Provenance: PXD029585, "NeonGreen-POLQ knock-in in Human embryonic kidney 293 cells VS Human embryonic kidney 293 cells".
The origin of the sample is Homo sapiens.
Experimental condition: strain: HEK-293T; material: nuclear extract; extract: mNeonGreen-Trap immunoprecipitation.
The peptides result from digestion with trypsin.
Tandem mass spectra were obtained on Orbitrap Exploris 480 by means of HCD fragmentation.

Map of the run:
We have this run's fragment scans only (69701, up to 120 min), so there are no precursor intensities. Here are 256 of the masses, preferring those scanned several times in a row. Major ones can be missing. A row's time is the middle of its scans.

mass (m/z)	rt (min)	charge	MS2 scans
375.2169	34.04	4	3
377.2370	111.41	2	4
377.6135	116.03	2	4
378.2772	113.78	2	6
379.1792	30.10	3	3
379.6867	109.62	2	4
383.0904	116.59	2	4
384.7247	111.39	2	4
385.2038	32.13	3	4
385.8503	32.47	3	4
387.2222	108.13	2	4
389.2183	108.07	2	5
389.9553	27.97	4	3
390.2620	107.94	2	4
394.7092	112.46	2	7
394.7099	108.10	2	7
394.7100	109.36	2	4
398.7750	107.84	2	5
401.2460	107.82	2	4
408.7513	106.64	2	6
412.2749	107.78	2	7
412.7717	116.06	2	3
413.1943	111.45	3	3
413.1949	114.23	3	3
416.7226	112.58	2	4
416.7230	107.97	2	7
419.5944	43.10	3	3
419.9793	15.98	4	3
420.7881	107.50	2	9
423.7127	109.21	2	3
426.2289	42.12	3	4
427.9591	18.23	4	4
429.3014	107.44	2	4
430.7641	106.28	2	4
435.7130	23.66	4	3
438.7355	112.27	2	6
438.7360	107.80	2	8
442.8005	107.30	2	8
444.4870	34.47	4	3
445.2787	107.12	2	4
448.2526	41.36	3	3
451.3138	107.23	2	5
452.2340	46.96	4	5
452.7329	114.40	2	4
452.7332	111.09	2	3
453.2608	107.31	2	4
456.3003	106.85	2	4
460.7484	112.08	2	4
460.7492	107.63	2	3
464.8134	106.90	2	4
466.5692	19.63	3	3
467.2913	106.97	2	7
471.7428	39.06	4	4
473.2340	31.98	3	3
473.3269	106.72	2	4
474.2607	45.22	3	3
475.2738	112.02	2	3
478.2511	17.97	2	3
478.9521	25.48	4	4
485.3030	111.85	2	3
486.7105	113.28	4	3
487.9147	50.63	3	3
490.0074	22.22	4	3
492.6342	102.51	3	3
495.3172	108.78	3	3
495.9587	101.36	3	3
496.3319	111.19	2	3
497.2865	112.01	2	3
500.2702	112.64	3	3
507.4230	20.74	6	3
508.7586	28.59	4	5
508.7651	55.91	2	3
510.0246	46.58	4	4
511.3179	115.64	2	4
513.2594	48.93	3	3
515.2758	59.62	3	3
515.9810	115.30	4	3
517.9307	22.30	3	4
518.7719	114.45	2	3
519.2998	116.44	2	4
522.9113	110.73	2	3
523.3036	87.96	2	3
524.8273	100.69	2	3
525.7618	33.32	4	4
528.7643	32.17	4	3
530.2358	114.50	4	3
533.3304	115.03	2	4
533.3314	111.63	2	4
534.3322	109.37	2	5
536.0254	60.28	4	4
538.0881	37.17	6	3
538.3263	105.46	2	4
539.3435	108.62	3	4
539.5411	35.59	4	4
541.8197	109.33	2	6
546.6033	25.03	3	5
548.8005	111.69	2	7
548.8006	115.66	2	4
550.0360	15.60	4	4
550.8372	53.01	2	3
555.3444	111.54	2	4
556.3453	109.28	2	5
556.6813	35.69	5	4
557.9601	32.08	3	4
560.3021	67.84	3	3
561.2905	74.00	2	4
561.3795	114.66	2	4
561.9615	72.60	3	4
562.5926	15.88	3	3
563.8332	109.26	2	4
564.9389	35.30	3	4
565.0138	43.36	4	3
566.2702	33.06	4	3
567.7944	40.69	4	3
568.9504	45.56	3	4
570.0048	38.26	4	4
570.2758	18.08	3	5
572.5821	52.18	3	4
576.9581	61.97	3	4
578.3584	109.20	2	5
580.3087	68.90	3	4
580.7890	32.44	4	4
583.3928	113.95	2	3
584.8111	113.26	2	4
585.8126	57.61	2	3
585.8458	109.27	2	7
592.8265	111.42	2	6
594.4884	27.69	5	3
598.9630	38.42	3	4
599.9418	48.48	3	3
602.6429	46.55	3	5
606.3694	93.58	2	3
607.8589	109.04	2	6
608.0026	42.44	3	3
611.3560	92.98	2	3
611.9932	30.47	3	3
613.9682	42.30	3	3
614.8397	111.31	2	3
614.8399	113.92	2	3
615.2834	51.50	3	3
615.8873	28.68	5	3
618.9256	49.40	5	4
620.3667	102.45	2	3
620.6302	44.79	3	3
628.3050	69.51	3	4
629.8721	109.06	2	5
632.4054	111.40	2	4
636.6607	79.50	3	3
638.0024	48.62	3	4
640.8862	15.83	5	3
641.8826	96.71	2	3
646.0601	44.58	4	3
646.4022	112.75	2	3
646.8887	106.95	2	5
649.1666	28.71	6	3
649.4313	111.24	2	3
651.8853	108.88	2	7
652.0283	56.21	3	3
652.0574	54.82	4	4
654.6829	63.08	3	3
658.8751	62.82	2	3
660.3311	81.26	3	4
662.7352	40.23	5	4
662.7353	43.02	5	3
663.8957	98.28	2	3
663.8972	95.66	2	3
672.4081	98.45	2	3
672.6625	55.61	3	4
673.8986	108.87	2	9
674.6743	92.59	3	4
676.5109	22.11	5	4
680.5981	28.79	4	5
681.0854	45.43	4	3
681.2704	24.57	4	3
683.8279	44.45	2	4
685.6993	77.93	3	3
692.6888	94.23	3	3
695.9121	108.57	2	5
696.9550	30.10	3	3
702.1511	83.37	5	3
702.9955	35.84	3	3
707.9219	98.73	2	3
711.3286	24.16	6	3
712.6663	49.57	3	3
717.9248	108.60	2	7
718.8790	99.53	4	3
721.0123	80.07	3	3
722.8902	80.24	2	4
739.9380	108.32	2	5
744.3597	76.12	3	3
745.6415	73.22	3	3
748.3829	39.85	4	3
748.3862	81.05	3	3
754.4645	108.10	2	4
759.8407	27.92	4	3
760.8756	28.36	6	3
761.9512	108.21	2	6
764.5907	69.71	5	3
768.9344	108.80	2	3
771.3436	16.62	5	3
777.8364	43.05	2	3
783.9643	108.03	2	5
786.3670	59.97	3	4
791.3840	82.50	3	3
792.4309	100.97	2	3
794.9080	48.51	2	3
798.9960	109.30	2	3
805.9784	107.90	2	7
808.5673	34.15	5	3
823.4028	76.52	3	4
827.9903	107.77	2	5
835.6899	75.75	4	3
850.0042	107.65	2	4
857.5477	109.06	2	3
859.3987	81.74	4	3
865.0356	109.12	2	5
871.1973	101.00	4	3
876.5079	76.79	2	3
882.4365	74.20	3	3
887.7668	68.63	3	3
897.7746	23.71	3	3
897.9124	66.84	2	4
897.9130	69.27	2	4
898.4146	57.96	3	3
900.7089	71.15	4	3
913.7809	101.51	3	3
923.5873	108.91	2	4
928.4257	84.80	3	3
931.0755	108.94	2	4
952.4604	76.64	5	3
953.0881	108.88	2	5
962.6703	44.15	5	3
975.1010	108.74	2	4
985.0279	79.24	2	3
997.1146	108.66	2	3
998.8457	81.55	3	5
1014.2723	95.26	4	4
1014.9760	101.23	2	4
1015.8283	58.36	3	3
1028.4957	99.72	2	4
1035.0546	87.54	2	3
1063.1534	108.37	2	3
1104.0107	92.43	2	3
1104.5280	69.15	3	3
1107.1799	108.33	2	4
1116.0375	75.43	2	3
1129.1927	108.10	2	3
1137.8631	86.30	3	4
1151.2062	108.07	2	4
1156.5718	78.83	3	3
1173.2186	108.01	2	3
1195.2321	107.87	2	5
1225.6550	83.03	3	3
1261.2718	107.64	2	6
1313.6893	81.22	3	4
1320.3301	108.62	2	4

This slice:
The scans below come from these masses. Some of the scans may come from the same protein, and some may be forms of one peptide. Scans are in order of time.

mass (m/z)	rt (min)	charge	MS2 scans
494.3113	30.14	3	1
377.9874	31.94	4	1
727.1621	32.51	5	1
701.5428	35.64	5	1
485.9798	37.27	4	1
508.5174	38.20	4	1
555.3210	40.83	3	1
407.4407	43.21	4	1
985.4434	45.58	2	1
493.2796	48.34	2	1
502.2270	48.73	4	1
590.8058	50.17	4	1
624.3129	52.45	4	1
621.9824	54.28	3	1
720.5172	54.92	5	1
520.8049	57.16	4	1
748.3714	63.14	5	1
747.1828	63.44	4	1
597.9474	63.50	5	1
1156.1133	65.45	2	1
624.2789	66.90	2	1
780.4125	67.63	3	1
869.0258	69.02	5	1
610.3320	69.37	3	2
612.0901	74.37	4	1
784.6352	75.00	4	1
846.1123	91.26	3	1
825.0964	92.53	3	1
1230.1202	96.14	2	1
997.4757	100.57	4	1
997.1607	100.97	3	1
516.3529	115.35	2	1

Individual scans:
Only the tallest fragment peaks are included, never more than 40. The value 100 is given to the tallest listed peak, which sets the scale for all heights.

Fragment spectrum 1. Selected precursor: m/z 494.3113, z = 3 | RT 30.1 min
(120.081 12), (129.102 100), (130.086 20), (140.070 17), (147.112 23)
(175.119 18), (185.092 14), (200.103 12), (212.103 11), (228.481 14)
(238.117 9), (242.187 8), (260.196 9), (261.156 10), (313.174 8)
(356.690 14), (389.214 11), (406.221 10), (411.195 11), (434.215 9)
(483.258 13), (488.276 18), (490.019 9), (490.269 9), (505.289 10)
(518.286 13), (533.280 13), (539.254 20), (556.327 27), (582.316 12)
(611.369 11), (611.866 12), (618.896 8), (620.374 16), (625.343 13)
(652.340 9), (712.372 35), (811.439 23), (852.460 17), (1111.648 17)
Peptide: KLKPEQIRVEIK - probable, 90%
Assignments: 129.10 (y1-H2O), 556.33 (y9++), 147.11 (y1), 130.09 (y1-NH3), 1111.65 (y9), 620.37 (y10++), 483.26 (internal KPEQ), 611.87 (y10-NH3++), 611.37 (b10++), 260.20 (y2), 242.19 (b2)
Probable second peptide in the scan: QTAQQIVSHVQNK (3+), giving 261.16 (y2), 389.21 (y3), 625.34 (y5), 712.37 (y6), 811.44 (y7)

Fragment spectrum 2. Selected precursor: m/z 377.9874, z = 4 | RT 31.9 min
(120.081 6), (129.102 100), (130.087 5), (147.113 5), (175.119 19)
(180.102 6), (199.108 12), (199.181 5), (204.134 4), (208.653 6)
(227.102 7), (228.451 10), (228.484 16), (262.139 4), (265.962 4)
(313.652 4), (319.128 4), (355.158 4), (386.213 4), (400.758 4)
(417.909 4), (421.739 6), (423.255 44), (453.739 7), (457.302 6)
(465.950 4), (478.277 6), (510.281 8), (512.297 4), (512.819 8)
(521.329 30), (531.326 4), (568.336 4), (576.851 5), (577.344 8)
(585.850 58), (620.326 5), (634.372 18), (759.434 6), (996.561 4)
Peptide: LKPEQIRVEIKR - confident, 99%
Assignments: 585.85 (y9++), 423.26 (y10+++), 521.33 (y8++), 175.12 (y1), 634.37 (y10++), 199.11 (internal PE-CO), 577.34 (y9-NH3++), 512.82 (y8-NH3++), 227.10 (internal PE), 457.30 (y7++), 208.65 (y3++), 576.85 (y9-H2O++), 400.76 (y6++), 355.16 (internal PEQ), 465.95 (y11+++)

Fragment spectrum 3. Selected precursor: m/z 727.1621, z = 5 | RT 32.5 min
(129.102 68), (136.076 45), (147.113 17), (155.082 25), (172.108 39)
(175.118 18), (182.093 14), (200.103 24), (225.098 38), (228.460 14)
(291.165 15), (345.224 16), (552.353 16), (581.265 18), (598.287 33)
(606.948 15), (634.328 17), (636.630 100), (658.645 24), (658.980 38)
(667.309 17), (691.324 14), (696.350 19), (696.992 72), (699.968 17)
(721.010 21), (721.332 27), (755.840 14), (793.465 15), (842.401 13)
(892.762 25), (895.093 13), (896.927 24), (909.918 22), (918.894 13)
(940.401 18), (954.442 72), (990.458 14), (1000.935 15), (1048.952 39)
Peptide: KLNPVPGSYPTQSCHPHLSPSHPVSQTQHASGQK - possible, 60%; else another sequence or form - possible, 40%
Assignments: 129.10 (y1-H2O), 136.08 (Y immonium), 892.76 (y25+++), 147.11 (y1), 634.33 (y12++), 552.35 (b5), 793.47 (b8)

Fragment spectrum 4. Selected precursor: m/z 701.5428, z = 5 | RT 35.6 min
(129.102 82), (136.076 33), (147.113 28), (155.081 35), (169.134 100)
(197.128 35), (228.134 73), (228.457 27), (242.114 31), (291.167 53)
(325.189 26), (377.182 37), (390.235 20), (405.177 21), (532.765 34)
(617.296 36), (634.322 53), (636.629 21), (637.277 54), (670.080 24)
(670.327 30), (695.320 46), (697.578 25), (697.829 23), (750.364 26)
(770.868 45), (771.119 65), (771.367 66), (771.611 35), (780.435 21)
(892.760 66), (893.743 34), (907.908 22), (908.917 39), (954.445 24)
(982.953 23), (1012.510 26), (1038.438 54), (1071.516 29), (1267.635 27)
Peptide: LNPVPGSYPTQSCHPHLSPSHPVSQTQHASGQK - possible, 60%; else another sequence or form - possible, 40%
Assignments: 129.10 (y1-H2O), 228.13 (b2), 892.76 (y25+++), 634.32 (y12++), 136.08 (Y immonium), 242.11 (internal PGS), 1071.52 (y10), 147.11 (y1), 1267.64 (y12), 325.19 (b3), 405.18 (internal PGSY)

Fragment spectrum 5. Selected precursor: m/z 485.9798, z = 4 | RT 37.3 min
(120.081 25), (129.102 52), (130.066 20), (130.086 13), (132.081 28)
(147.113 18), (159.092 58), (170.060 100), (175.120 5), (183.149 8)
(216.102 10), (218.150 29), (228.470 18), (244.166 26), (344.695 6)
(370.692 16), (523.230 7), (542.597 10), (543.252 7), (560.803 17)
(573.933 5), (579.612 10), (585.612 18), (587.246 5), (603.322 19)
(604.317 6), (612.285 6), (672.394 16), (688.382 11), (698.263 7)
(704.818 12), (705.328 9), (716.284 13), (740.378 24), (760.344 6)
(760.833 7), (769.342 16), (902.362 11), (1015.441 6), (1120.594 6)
Peptide: WEAERDDWLHNRDAK - confident, 99%
Assignments: 159.09 (W immonium), 129.10 (y1-H2O), 218.15 (y2), 740.38 (y6), 603.32 (y5), 147.11 (y1), 585.61 (y14+++), 370.69 (y6++), 130.09 (y1-NH3), 902.36 (b7), 542.60 (y13+++)

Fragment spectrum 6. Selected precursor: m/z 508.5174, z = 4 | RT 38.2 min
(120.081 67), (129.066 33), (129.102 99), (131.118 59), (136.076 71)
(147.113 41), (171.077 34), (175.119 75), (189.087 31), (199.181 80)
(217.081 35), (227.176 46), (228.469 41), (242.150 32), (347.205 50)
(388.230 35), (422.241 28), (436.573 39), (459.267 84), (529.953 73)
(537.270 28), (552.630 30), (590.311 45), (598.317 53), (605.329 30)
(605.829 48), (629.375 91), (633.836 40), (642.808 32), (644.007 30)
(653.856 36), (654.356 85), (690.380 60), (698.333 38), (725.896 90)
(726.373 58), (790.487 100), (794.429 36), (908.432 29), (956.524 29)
Peptide: TDAGVHALSNAAHLDVQRR - probable, 90%
Assignments: 725.90 (y13++), 175.12 (y1), 529.95 (y14+++), 690.38 (y12++), 590.31 (y10++), 633.84 (y11++), 794.43 (y14++), 217.08 (b2), 189.09 (a2), 644.01 (y18+++)

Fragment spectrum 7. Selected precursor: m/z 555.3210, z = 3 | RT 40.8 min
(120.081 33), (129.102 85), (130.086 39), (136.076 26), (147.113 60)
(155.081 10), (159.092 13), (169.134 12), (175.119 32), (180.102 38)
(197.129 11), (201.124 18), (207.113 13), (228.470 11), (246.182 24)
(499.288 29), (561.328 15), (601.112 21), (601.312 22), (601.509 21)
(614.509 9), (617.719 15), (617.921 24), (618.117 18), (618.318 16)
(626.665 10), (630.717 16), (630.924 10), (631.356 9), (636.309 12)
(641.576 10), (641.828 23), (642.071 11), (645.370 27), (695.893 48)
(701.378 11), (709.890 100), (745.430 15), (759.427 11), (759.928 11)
Peptide: RPLQEDRLLPAEVK - probable, 90%
Assignments: 709.89 (b12++), 129.10 (y1-H2O), 147.11 (y1), 130.09 (y1-NH3), 175.12 (b3-H2O++), 645.37 (b11++), 246.18 (y2), 561.33 (b9++), 745.43 (y13-H2O++), 701.38 (b12-NH3++), 759.93 (b13++ isotope), 759.43 (b13++)

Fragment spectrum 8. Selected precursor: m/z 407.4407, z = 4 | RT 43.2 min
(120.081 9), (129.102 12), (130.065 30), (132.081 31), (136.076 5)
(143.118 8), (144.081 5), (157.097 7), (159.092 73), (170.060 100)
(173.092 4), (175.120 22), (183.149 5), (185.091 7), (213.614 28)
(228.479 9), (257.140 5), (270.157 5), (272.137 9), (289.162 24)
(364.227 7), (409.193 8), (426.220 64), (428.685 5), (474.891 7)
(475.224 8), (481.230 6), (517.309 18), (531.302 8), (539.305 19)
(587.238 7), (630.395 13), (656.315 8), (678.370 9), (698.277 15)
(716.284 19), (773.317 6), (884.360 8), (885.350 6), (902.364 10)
Relative to scan 5, this peptide measures about 314.16 Da lighter. The peaks in common include that scan's b7. Moved by the same mass, divided by the ion's charge: that scan's y5 to 289.16 (y2 here), y6 to 426.22 (y3 here), y6++ to 213.61 (y3++ here).
Peptide: WEAERDDWLHNR - confident, 99%
Assignments: 159.09 (W immonium), 426.22 (y3), 213.61 (y3++), 289.16 (y2), 175.12 (y1), 539.31 (y4), 902.36 (b7), 272.14 (y2-NH3), 656.32 (y10++), 409.19 (y3-NH3), 884.36 (b7-H2O), 270.16 (y4++)

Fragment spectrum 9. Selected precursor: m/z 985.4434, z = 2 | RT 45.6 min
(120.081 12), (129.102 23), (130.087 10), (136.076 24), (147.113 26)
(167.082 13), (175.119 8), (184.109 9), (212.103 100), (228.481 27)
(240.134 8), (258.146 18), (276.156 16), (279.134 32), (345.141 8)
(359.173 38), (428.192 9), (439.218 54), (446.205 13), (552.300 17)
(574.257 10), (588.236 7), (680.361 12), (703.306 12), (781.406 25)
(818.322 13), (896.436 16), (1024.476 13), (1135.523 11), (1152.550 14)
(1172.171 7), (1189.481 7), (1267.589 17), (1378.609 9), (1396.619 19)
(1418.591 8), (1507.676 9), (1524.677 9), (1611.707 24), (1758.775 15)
Peptide: PNFSQEDQQDTQIYEK - confident, 99%
Assignments: 212.10 (b2), 439.22 (y3), 359.17 (b3), 147.11 (y1), 781.41 (y6), 136.08 (Y immonium), 1611.71 (y13), 129.10 (y1-H2O), 1396.62 (y11), 258.15 (y2-H2O), 552.30 (y4), 1267.59 (y10), 896.44 (y7), 276.16 (y2), 1758.78 (y14), 1152.55 (y9), 446.21 (b4), 818.32 (b7), 1024.48 (y8), 120.08 (F immonium), 703.31 (b6), 680.36 (y5), 1135.52 (y9-NH3), 574.26 (b5), 130.09 (y1-NH3), 1524.68 (y12), 184.11 (a2), 1507.68 (y12-NH3), 1378.61 (y11-H2O), 428.19 (b4-H2O), 1418.59 (b12), 345.14 (internal SQE), 1189.48 (b10)

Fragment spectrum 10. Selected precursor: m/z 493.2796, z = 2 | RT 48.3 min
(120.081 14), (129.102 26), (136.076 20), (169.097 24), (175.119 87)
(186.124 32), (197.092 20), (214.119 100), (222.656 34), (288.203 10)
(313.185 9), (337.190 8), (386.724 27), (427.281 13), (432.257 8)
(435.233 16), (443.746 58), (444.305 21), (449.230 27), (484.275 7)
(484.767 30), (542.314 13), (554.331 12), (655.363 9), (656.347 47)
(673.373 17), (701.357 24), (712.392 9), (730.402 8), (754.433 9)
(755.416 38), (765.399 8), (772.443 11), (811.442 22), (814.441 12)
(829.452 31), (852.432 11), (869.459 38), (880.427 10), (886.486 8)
Peptide: VNVNDLRR - confident, 98%
Assignments: 214.12 (b2), 175.12 (y1), 443.75 (y7++), 656.35 (y5-NH3), 869.46 (y7-NH3), 755.42 (y6-NH3), 186.12 (a2), 484.77 (precursor-NH3++), 386.72 (y6++), 811.44 (b7), 444.31 (y3), 197.09 (b2-NH3), 673.37 (y5), 435.23 (y7-NH3++), 427.28 (y3-NH3), 772.44 (y6), 655.36 (y5-H2O), 313.19 (b3), 754.43 (y6-H2O), 886.49 (y7), 337.19 (y5++), 484.28 (precursor-H2O++)

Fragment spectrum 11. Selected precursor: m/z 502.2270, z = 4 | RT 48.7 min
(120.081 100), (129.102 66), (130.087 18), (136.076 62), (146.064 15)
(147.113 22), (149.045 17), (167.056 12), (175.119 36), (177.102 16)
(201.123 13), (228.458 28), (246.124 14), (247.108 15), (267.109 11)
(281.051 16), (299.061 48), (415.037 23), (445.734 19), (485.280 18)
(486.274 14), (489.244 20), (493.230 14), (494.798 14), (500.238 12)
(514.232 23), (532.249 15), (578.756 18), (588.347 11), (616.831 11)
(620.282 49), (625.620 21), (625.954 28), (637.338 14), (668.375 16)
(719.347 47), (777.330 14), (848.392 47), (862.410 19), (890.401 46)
Peptide: MSDMDRTAIHEVMEQGR - probable, 90%
Assignments: 620.28 (y5), 848.39 (y7), 719.35 (y6), 175.12 (y1), 625.95 (y16+++ isotope), 625.62 (y16+++), 489.24 (y4), 493.23 (y8++)

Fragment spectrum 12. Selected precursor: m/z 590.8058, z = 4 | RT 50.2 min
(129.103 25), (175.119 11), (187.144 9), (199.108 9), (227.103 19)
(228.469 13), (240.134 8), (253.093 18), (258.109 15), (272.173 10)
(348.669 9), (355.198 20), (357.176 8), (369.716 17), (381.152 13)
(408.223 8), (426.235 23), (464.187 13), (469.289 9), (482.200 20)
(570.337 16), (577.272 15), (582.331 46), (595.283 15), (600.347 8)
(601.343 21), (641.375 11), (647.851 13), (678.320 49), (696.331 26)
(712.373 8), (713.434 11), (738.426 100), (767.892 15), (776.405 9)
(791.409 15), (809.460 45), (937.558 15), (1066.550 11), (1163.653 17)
Peptide: DHQTITIQEMPEKAPAGQLPR - confident, 99%
Assignments: 738.43 (y7), 678.32 (b6-H2O), 582.33 (y11++), 809.46 (y8), 696.33 (b6), 426.24 (internal PEKA), 482.20 (b4), 355.20 (internal PEK), 227.10 (internal PE), 253.09 (b2), 369.72 (y7++), 1163.65 (y11), 570.34 (y5), 577.27 (b5-H2O), 767.89 (y14-NH3++), 791.41 (b7-H2O), 937.56 (y9), 595.28 (b5), 258.11 (internal QE), 381.15 (b3), 647.85 (y12++), 464.19 (b4-H2O), 641.38 (y6), 175.12 (y1), 272.17 (y2), 348.67 (b6++), 199.11 (internal PE-CO), 776.41 (y14++), 712.37 (y13++), 240.13 (internal APA)

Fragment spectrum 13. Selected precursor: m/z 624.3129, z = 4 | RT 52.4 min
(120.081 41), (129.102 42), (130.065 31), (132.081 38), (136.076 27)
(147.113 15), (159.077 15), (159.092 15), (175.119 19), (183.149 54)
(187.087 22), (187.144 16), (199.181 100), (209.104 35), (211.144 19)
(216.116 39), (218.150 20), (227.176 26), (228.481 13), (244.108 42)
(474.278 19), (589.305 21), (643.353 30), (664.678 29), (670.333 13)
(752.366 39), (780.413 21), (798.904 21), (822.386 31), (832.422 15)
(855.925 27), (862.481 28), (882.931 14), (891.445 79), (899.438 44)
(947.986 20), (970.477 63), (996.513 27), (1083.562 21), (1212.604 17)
Peptide: REMLPGALHGELHPSEGPWGAPR - possible, 50%; else another sequence or form - possible, 50%
Assignments: 175.12 (y1), 159.09 (W immonium)

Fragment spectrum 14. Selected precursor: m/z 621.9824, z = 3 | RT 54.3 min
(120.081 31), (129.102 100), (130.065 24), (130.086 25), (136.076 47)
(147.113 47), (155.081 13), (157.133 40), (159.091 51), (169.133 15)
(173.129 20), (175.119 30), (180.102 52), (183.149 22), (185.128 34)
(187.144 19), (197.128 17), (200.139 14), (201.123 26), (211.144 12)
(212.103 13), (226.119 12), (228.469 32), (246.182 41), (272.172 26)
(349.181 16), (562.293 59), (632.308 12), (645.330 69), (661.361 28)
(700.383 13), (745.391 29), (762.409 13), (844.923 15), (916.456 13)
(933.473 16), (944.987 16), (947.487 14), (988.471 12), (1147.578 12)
Peptide: KPQYDIWGNTVNVSSR - confident, 99%
Assignments: 562.29 (y5), 159.09 (W immonium), 136.08 (Y immonium), 175.12 (y1), 745.39 (b6), 661.36 (y6), 349.18 (y3), 933.47 (y9), 762.41 (y7), 916.46 (y9-NH3), 988.47 (b8), 632.31 (b5)

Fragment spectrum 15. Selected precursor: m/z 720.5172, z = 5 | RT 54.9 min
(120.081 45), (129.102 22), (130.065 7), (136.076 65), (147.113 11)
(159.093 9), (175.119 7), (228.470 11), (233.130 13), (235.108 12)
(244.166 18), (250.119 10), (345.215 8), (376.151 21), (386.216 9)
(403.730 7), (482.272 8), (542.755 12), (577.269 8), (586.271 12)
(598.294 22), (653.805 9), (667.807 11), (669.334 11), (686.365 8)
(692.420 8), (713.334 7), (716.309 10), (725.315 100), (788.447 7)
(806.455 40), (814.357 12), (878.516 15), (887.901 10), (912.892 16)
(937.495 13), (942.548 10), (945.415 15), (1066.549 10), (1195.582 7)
Peptide: TRQPDAKDGDSYDPYDFSDTEEEMPQVHTPK - confident, 99%
Assignments: 725.32 (b13++), 136.08 (Y immonium), 120.08 (F immonium), 806.46 (y7), 129.10 (y1-H2O), 598.29 (b5), 376.15 (internal YDP), 244.17 (y2), 912.89 (b16++), 945.42 (y16++), 937.50 (y8), 233.13 (b4-H2O++), 814.36 (y14++), 235.11 (internal FS), 586.27 (b11++), 542.76 (b10++), 669.33 (b6), 147.11 (y1), 667.81 (b12++), 887.90 (y15++), 1066.55 (y9), 716.31 (b13-H2O++), 653.81 (y11-H2O++), 386.22 (b3), 577.27 (b11-H2O++), 345.22 (y3), 482.27 (y4), 1195.58 (y10), 713.33 (y12++), 788.45 (y7-H2O), 403.73 (y7++)

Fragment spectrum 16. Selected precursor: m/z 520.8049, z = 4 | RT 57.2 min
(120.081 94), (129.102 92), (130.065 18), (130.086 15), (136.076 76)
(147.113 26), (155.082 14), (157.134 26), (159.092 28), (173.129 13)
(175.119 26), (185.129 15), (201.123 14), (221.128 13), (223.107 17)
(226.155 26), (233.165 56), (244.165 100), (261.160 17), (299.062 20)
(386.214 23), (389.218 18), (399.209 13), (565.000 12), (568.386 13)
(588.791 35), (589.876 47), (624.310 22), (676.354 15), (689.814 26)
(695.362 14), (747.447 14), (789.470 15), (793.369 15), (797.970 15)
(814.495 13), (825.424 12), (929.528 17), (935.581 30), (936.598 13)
Peptide: FIQPTDTVMIRPLPVKPK - probable, 90%
Assignments: 244.17 (y2), 120.08 (F immonium), 129.10 (y1-H2O), 233.17 (a2), 589.88 (y10++), 226.16 (y2-H2O), 147.11 (y1), 389.22 (b3), 261.16 (b2), 797.97 (y14++), 130.09 (y1-NH3), 747.45 (y13++), 568.39 (y5)

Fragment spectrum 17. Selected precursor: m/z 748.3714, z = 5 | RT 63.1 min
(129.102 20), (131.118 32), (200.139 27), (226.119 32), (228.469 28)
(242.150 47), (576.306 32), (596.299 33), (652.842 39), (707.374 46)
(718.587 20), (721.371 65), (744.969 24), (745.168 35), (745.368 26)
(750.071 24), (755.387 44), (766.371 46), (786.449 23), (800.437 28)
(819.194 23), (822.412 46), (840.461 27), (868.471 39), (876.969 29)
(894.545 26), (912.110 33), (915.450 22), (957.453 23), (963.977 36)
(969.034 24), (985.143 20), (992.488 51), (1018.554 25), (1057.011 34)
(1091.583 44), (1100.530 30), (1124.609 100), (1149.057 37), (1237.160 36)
Peptide: REMLPGALHGELHPSEGPWGAPREDMTPLNLSSR - probable, 90%
Assignments: 721.37 (b13++), 992.49 (y18++), 242.15 (internal GAL), 822.41 (y15++), 766.37 (y21+++), 755.39 (b7), 868.47 (b8), 652.84 (b12++), 1149.06 (y21++), 963.98 (y17++), 745.17 (precursor-NH3^5 isotope), 1057.01 (y19++), 596.30 (b11++), 576.31 (y5), 226.12 (internal PGA), 1100.53 (y20++), 745.37 (precursor-NH3^5 2nd isotope), 744.97 (precursor-NH3^5), 786.45 (y7), 957.45 (y26+++), 915.45 (y16++)

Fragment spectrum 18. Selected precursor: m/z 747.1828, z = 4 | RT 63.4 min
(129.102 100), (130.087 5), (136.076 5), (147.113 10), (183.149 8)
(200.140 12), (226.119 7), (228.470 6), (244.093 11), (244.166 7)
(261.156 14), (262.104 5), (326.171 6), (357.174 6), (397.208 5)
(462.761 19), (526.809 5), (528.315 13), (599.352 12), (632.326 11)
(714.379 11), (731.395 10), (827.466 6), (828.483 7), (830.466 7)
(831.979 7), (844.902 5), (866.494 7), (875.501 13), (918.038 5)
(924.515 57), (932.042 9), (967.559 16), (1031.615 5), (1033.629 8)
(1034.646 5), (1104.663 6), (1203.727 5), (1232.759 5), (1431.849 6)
Peptide: SSSLKEVVAGAPRPGLLSLAKPLDAPAVNK - confident, 99%
Assignments: 129.10 (y1-H2O), 924.52 (y9), 462.76 (y9++), 967.56 (b20++), 261.16 (y2), 528.32 (y5), 875.50 (b18++), 200.14 (internal AK), 599.35 (y6), 244.09 (b3-H2O), 632.33 (b6), 714.38 (y7), 147.11 (y1), 731.40 (b7), 932.04 (b19++), 226.12 (internal GAP), 830.47 (b8), 866.49 (b18-H2O++), 828.48 (y25+++), 831.98 (b17++), 827.47 (y8), 357.17 (b4-H2O), 326.17 (internal PLD), 262.10 (b3), 397.21 (internal PLDA), 130.09 (y1-NH3), 1031.62 (b21++), 526.81 (y10++)

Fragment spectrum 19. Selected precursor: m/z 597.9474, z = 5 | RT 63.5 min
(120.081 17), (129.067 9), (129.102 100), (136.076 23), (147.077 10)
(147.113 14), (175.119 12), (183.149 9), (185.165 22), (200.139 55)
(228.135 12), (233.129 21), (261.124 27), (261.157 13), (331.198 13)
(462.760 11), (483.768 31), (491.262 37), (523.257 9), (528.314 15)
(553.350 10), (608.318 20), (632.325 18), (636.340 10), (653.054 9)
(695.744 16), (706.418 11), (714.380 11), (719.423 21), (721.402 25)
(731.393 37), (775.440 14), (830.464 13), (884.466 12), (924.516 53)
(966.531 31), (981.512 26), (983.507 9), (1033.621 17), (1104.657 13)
The same neutral mass as scan 18, at another charge and at about the same time. Recurring here: scan 18's b7, b8, y1, y2, y5, y7, y9 and y9++.
Peptide: SSSLKEVVAGAPRPGLLSLAKPLDAPAVNK - probable, 90%
Assignments: 129.10 (y1-H2O), 924.52 (y9), 731.39 (b7), 719.42 (y22+++), 632.33 (b6), 695.74 (y21+++), 528.31 (y5), 775.44 (b16++), 147.11 (y1), 261.16 (y2), 830.46 (b8), 884.47 (b9-NH3), 228.14 (internal VAG), 462.76 (y9++), 714.38 (y7), 147.08 (a2), 653.05 (y19+++)

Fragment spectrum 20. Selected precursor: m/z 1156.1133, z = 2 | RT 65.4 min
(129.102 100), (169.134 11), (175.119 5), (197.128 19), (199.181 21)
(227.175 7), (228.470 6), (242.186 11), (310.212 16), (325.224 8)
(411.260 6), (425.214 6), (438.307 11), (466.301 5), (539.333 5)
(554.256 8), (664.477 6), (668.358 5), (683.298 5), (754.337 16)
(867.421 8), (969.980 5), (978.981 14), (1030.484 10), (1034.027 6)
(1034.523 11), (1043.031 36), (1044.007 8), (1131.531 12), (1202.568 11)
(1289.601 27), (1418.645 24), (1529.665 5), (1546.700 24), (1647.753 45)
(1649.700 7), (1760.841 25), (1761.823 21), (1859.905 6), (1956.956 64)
Peptide: IIKPVLTQESATYIAEEYSR - confident, 99%
Assignments: 1956.96 (y17), 1647.75 (y14), 1043.03 (y18++), 1289.60 (y11), 1760.84 (y15), 1418.65 (y12), 1546.70 (y13), 199.18 (a2), 197.13 (internal PV), 310.21 (internal PVL), 754.34 (y6), 978.98 (y17++), 1131.53 (y9), 1202.57 (y10), 169.13 (internal PV-CO), 242.19 (internal IK), 438.31 (internal IKPV), 1034.52 (y18-NH3++), 1030.48 (y8), 325.22 (internal KPV), 867.42 (y7), 554.26 (y4), 227.18 (b2), 425.21 (y3), 1859.91 (y16), 1034.03 (y18-H2O++), 411.26 (internal PVLT), 664.48 (b6), 668.36 (internal PVLTQE), 969.98 (y17-H2O++), 1529.67 (y13-NH3), 683.30 (y5), 175.12 (y1)

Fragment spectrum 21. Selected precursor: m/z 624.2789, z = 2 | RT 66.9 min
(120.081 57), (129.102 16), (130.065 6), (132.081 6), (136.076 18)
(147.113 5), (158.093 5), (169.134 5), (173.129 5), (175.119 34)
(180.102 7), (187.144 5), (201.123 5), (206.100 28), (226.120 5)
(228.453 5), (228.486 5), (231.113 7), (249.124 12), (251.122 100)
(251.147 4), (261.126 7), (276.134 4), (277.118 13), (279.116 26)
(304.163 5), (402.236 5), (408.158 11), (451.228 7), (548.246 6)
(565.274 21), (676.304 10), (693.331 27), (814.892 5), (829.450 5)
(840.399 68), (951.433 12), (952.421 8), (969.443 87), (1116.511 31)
Peptide: MFEFQNFER - confident, 99%
Assignments: 251.12 (a2), 969.44 (y7), 840.40 (y6), 120.08 (F immonium), 175.12 (y1), 1116.51 (y8), 693.33 (y5), 279.12 (b2), 565.27 (y4), 277.12 (internal FE), 249.12 (internal FE-CO), 951.43 (y7-H2O), 408.16 (b3), 676.30 (y5-NH3), 952.42 (y7-NH3), 451.23 (y3), 548.25 (y4-NH3), 304.16 (y2), 158.09 (y1-NH3), 276.13 (internal FQ)

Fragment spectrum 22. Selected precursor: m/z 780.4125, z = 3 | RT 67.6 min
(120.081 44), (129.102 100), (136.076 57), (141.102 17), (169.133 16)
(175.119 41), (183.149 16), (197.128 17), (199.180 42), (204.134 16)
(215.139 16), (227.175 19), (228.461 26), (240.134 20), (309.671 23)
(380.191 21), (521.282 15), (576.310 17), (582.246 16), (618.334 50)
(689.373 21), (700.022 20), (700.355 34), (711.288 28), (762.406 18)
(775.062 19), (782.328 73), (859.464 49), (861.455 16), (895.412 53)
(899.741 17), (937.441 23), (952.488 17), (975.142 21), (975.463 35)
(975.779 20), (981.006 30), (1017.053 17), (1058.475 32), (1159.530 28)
Peptide: IIKPVLTQESATYIAEEYS(fo)R - possible, 40%; else another sequence or form - possible, 60%
Assignments: 782.33 (y6), 136.08 (Y immonium), 895.41 (y7), 199.18 (a2), 175.12 (y1), 1058.48 (y8), 1159.53 (y9), 711.29 (y5), 227.18 (b2), 582.25 (y4), 169.13 (b3-H2O++)

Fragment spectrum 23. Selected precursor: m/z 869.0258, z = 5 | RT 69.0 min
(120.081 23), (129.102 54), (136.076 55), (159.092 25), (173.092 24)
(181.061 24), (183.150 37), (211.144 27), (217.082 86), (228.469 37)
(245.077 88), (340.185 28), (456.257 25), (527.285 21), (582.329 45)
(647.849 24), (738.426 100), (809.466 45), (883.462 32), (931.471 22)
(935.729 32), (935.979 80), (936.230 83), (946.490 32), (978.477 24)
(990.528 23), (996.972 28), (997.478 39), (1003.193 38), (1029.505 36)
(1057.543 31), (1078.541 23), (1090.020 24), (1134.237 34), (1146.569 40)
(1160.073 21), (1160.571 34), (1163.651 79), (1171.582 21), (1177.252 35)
Compared with scan 12, this peptide measures about 1980.90 Da heavier. Shared peaks include that scan's y7, y8, y11, y11++ and y12++.
Peptide: DEENNPLETEYGLSVYKDHQTITIQEMPEKAPAGQLPR - probable, 90%
Assignments: 738.43 (y7), 245.08 (b2), 217.08 (a2), 1163.65 (y11), 136.08 (Y immonium), 582.33 (y11++), 809.47 (y8), 1003.19 (y27+++), 183.15 (internal PL-CO), 1177.25 (y31+++), 1134.24 (y30+++), 946.49 (y25+++), 883.46 (y16++), 1057.54 (y28+++), 340.19 (internal PLE), 211.14 (internal PL), 647.85 (y12++), 990.53 (y18++)

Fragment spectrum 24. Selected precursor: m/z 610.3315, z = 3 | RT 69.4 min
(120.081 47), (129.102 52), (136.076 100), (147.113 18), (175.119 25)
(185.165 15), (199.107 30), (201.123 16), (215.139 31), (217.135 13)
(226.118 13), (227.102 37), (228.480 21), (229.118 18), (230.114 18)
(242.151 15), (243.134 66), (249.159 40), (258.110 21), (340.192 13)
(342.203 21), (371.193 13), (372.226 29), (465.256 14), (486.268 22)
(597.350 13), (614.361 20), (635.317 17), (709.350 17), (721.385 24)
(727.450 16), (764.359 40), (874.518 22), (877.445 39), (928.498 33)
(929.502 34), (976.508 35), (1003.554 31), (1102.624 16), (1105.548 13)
Peptide: QELQEVVEFLKNPQK - confident, 99%
Assignments: 129.10 (y1-H2O), 120.08 (F immonium), 1003.55 (y8), 372.23 (y3), 721.39 (y12-NH3++), 486.27 (y4), 874.52 (y7), 258.11 (b2), 614.36 (y5), 230.11 (a2), 147.11 (y1), 709.35 (b6-H2O), 1102.62 (y9), 727.45 (y6), 371.19 (b3)
Probable second peptide in the scan: IEVIEIMTDR (2+), giving 175.12 (y1), 243.13 (b2), 342.20 (b3), 635.32 (y5), 764.36 (y6), 877.45 (y7), 929.50 (b8), 976.51 (y8)

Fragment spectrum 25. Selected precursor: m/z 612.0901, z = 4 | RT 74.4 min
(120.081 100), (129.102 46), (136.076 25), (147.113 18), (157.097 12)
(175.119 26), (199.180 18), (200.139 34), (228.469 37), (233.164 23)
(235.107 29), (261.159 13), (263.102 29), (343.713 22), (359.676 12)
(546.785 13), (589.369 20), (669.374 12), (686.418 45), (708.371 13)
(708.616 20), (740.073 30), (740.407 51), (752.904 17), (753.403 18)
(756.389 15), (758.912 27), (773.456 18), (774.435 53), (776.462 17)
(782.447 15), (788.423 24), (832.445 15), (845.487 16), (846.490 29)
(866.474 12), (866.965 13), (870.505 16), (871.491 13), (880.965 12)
Peptide: NIDRLGLFSGRFQAPSPSTLLR - probable, 90%
Assignments: 120.08 (F immonium), 740.41 (y20+++ isotope), 686.42 (y6), 200.14 (a2), 740.07 (y20+++), 235.11 (internal FS), 758.91 (y14++), 175.12 (y1), 788.42 (b14++), 233.16 (internal LF-CO), 343.71 (y6++), 589.37 (y5), 773.46 (y7), 753.40 (b13++ isotope), 752.90 (b13++), 870.51 (y8), 832.45 (y15++), 782.45 (b7), 261.16 (internal LF), 669.37 (b6)

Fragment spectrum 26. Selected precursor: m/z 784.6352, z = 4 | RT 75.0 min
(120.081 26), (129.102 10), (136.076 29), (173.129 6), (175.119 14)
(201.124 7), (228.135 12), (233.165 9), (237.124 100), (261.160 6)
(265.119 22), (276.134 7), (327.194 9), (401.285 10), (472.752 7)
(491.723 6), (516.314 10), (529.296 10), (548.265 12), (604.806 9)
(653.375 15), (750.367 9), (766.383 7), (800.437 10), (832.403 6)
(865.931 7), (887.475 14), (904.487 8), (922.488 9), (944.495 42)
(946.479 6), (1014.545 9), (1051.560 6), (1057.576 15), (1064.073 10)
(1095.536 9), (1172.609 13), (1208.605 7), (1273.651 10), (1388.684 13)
Peptide: TYTETVNHHYLLFQDTDLGSFHDLLR - confident, 99%
Assignments: 237.12 (a2), 944.50 (y8), 136.08 (Y immonium), 120.08 (F immonium), 265.12 (b2), 1057.58 (y9), 653.38 (y5), 175.12 (y1), 887.48 (y7), 1388.68 (y12), 1172.61 (y10), 516.31 (y4), 800.44 (y6), 529.30 (y9++), 1273.65 (y11), 401.29 (y3), 233.17 (internal LF-CO), 327.19 (y5++), 750.37 (b19+++), 1095.54 (y18++), 472.75 (y8++), 276.13 (internal FQ), 201.12 (internal TV), 173.13 (internal TV-CO), 832.40 (y14++), 261.16 (internal LF)

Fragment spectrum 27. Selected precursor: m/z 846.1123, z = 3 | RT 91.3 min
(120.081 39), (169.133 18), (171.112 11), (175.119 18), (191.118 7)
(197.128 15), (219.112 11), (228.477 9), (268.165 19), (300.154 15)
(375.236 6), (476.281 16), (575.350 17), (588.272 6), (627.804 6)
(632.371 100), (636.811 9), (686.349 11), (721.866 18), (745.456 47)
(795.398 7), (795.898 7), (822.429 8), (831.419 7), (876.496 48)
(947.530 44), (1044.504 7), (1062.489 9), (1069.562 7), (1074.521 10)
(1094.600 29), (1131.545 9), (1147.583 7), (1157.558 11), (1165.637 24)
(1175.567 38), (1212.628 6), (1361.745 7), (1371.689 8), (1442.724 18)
Peptide: LGEVEDARGFTPVAFAMLGVTTVR - confident, 99%
Assignments: 632.37 (y6), 876.50 (y8), 745.46 (y7), 947.53 (y9), 120.08 (F immonium), 1175.57 (b11), 1094.60 (y10), 1165.64 (y11), 268.17 (internal PVA), 1442.72 (b14), 175.12 (y1), 721.87 (b14++), 169.13 (internal PV-CO), 575.35 (y5), 476.28 (y4), 197.13 (internal PV), 300.15 (b3), 171.11 (b2), 1157.56 (b11-H2O), 686.35 (b13++), 219.11 (internal AF), 1074.52 (b10), 636.81 (b12++), 1371.69 (b13), 795.90 (b15++ isotope), 795.40 (b15++), 1069.56 (y20++), 191.12 (internal AF-CO), 627.80 (b12-H2O++), 375.24 (y3)

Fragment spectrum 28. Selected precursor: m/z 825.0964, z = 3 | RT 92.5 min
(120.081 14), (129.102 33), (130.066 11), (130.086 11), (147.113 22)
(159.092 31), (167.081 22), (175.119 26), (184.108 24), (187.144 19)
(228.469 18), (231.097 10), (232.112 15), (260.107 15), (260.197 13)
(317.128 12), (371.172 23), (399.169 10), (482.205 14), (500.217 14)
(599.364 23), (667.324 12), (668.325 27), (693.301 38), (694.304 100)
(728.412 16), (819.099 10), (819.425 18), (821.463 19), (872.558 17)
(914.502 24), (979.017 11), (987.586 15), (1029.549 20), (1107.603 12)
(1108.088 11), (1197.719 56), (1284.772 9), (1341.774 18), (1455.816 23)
Peptide: QMGVTEWSVNGSPIDTLREILK - confident, 99%
Assignments: 1197.72 (y10), 129.10 (y1-H2O), 159.09 (W immonium), 914.50 (y16++), 599.36 (y10++), 1455.82 (y13), 147.11 (y1), 1029.55 (y18++), 821.46 (y15++), 187.14 (y3++), 819.43 (precursor-NH3+++), 1341.77 (y12), 872.56 (y7), 728.41 (y13++), 232.11 (a2), 260.11 (b2), 987.59 (y8), 500.22 (b5-NH3), 260.20 (y2), 317.13 (b3), 1107.60 (y20++), 130.09 (y1-NH3), 979.02 (y17++), 399.17 (b4-NH3), 231.10 (internal TE), 819.10 (precursor-H2O+++)

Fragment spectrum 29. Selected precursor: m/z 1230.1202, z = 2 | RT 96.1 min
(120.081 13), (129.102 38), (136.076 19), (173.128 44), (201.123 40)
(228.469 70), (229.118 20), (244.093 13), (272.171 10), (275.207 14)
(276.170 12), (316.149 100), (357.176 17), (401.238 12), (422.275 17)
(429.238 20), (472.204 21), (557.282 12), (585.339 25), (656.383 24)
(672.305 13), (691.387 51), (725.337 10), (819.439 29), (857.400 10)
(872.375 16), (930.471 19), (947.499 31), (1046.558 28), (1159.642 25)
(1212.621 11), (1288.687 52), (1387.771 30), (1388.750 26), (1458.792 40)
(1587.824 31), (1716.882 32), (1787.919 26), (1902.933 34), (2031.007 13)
Peptide: TVDLQDAEEAVELVQYAYFKK - confident, 99%
Assignments: 316.15 (b3), 1288.69 (y10), 173.13 (a2), 1458.79 (y12), 201.12 (b2), 129.10 (y1-H2O), 1902.93 (y16), 1716.88 (y14), 947.50 (y7), 1587.82 (y13), 1387.77 (y11), 819.44 (y6), 1046.56 (y8), 1787.92 (y15), 585.34 (y4), 1159.64 (y9), 656.38 (y5), 472.20 (internal DLQD), 429.24 (b4), 229.12 (internal DL), 930.47 (y7-NH3), 136.08 (Y immonium), 357.18 (internal DLQ), 422.28 (y3), 275.21 (y2), 244.09 (internal QD), 120.08 (F immonium), 2031.01 (y17), 401.24 (a4), 557.28 (b5), 276.17 (internal FK), 725.34 (b7-H2O)

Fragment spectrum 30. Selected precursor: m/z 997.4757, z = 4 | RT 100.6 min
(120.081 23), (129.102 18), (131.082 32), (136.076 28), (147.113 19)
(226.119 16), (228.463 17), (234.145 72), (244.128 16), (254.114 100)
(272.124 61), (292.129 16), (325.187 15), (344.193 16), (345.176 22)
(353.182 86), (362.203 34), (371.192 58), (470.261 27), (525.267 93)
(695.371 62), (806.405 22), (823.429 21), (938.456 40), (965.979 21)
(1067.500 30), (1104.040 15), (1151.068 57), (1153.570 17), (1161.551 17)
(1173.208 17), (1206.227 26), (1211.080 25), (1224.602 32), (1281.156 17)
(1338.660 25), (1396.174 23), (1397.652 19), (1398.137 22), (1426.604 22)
Peptide: (ac)-AGTVVLDDVELREAQRDYLDFLDDEEDQGIYQSK - probable, 90%
Assignments: 254.11 (b3-H2O), 525.27 (y4), 353.18 (b4-H2O), 234.15 (y2), 695.37 (y6), 272.12 (b3), 371.19 (b4), 1151.07 (b20++), 938.46 (y8), 362.20 (y3), 1224.60 (b21++), 1067.50 (y9), 136.08 (Y immonium), 470.26 (b5), 1206.23 (y30+++), 1338.66 (b23++), 1396.17 (b24++), 120.08 (F immonium), 345.18 (y3-NH3), 806.41 (y7-NH3), 1426.60 (y12), 823.43 (y7), 147.11 (y1), 129.10 (y1-H2O), 1281.16 (b22++), 1173.21 (y29+++), 344.19 (y3-H2O), 292.13 (internal YQ), 244.13 (a3)

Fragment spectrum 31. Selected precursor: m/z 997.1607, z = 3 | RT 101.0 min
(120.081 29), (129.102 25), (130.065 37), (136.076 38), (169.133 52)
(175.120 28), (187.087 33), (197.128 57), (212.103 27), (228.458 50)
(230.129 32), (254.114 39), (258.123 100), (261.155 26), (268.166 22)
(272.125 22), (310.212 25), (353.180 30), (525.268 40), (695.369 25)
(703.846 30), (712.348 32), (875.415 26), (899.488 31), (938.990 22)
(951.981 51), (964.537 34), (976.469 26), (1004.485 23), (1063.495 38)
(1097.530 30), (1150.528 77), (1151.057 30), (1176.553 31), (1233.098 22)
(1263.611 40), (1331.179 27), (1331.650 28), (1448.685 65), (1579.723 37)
Peptide: AWAPVISAWSIDLMGQLSSTYSGQHQR - confident, 99%
Assignments: 258.12 (b2), 1150.53 (y10), 1448.69 (y13), 197.13 (internal PV), 169.13 (internal PV-CO), 1263.61 (y11), 1063.50 (y9), 136.08 (Y immonium), 1579.72 (y14), 230.13 (a2), 712.35 (y6), 1176.55 (y21++), 1097.53 (y19++), 175.12 (y1), 1331.18 (y24++), 976.47 (y8), 875.42 (y7), 310.21 (internal PVI), 1004.49 (y18++), 268.17 (internal APV), 1233.10 (y22++)

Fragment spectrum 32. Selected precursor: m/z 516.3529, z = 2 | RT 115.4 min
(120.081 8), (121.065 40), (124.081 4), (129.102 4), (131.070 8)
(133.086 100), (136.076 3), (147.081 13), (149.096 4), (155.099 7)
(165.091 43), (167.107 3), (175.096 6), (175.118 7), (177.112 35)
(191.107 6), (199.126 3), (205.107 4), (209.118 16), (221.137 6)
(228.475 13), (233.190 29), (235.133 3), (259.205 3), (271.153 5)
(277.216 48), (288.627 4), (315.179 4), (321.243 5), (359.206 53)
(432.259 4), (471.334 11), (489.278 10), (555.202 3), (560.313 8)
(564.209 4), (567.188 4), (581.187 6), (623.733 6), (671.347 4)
Peptide: unassigned

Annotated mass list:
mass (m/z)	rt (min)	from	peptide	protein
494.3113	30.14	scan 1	KLKPEQIRVEIK	WIZ
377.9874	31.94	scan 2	LKPEQIRVEIKR	WIZ
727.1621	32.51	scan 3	KLNPVPGSYPTQSCHPHLSPSHPVSQTQHASGQK (uncertain)	RHBDD2, if the peptide is right
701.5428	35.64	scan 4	LNPVPGSYPTQSCHPHLSPSHPVSQTQHASGQK (uncertain)	RHBDD2, if the peptide is right
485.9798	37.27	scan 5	WEAERDDWLHNRDAK	CEBPZ
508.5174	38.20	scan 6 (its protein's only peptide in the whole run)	TDAGVHALSNAAHLDVQRR	PUSL1 (rests on one peptide)
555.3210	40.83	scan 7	RPLQEDRLLPAEVK	WIZ
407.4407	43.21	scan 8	WEAERDDWLHNR	CEBPZ
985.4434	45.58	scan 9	PNFSQEDQQDTQIYEK	MCM3
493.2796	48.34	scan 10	VNVNDLRR	MCM3
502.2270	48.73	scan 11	MSDMDRTAIHEVMEQGR	MCM3
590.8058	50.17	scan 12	DHQTITIQEMPEKAPAGQLPR	MCM3
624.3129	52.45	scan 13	REMLPGALHGELHPSEGPWGAPR (only a guess)	WIZ, if the peptide is right
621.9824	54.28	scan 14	KPQYDIWGNTVNVSSR	ADCY6
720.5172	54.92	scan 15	TRQPDAKDGDSYDPYDFSDTEEEMPQVHTPK	MCM3
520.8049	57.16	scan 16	FIQPTDTVMIRPLPVKPK	TRAIP
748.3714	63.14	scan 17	REMLPGALHGELHPSEGPWGAPREDMTPLNLSSR	WIZ
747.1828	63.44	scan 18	SSSLKEVVAGAPRPGLLSLAKPLDAPAVNK	WIZ
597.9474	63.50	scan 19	SSSLKEVVAGAPRPGLLSLAKPLDAPAVNK	WIZ
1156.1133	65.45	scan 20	IIKPVLTQESATYIAEEYSR	MCM3
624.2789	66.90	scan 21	MFEFQNFER	MFN2
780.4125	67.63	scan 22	IIKPVLTQESATYIAEEYS(fo)R (only a guess)	MCM3, if the peptide is right
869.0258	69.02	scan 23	DEENNPLETEYGLSVYKDHQTITIQEMPEKAPAGQLPR	MCM3
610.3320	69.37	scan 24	QELQEVVEFLKNPQK	YME1L1
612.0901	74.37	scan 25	NIDRLGLFSGRFQAPSPSTLLR	INTS5
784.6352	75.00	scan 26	TYTETVNHHYLLFQDTDLGSFHDLLR	GTF3C2
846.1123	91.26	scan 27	LGEVEDARGFTPVAFAMLGVTTVR	RHBDD2
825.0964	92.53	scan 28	QMGVTEWSVNGSPIDTLREILK	WIZ
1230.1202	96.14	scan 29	TVDLQDAEEAVELVQYAYFKK	MCM3
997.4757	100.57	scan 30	(ac)-AGTVVLDDVELREAQRDYLDFLDDEEDQGIYQSK	MCM3
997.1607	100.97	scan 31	AWAPVISAWSIDLMGQLSSTYSGQHQR	INTS5
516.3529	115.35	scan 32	unknown	-

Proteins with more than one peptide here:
- Scans 1, 2, 7, 17, 18, 19 and 28: 6 peptides of Protein Wiz (WIZ, O95785). These scans cover residues 935-964, 1175-1220, 1252-1273 and 1357-1370 of its 1651 residues. Scan 13 may belong here too.
- Scans 5 and 8: 2 peptides of CCAAT/enhancer-binding protein zeta (CEBPZ, Q03701). These scans cover residues 1015-1029 of its 1054 residues.
- Scans 9, 10, 11, 12, 15, 20, 23, 29 and 30: 9 peptides of DNA replication licensing factor MCM3 (MCM3, P25205). These scans cover residues 2-35, 49-56, 178-215, 414-430, 532-547, 577-596, 636-656 and 694-724 of its 808 residues. Scan 22 may belong here too.
- Scans 25 and 31: 2 peptides of Integrator complex subunit 5 (INTS5, Q6P9B9). These scans cover residues 139-165 and 995-1016 of its 1019 residues.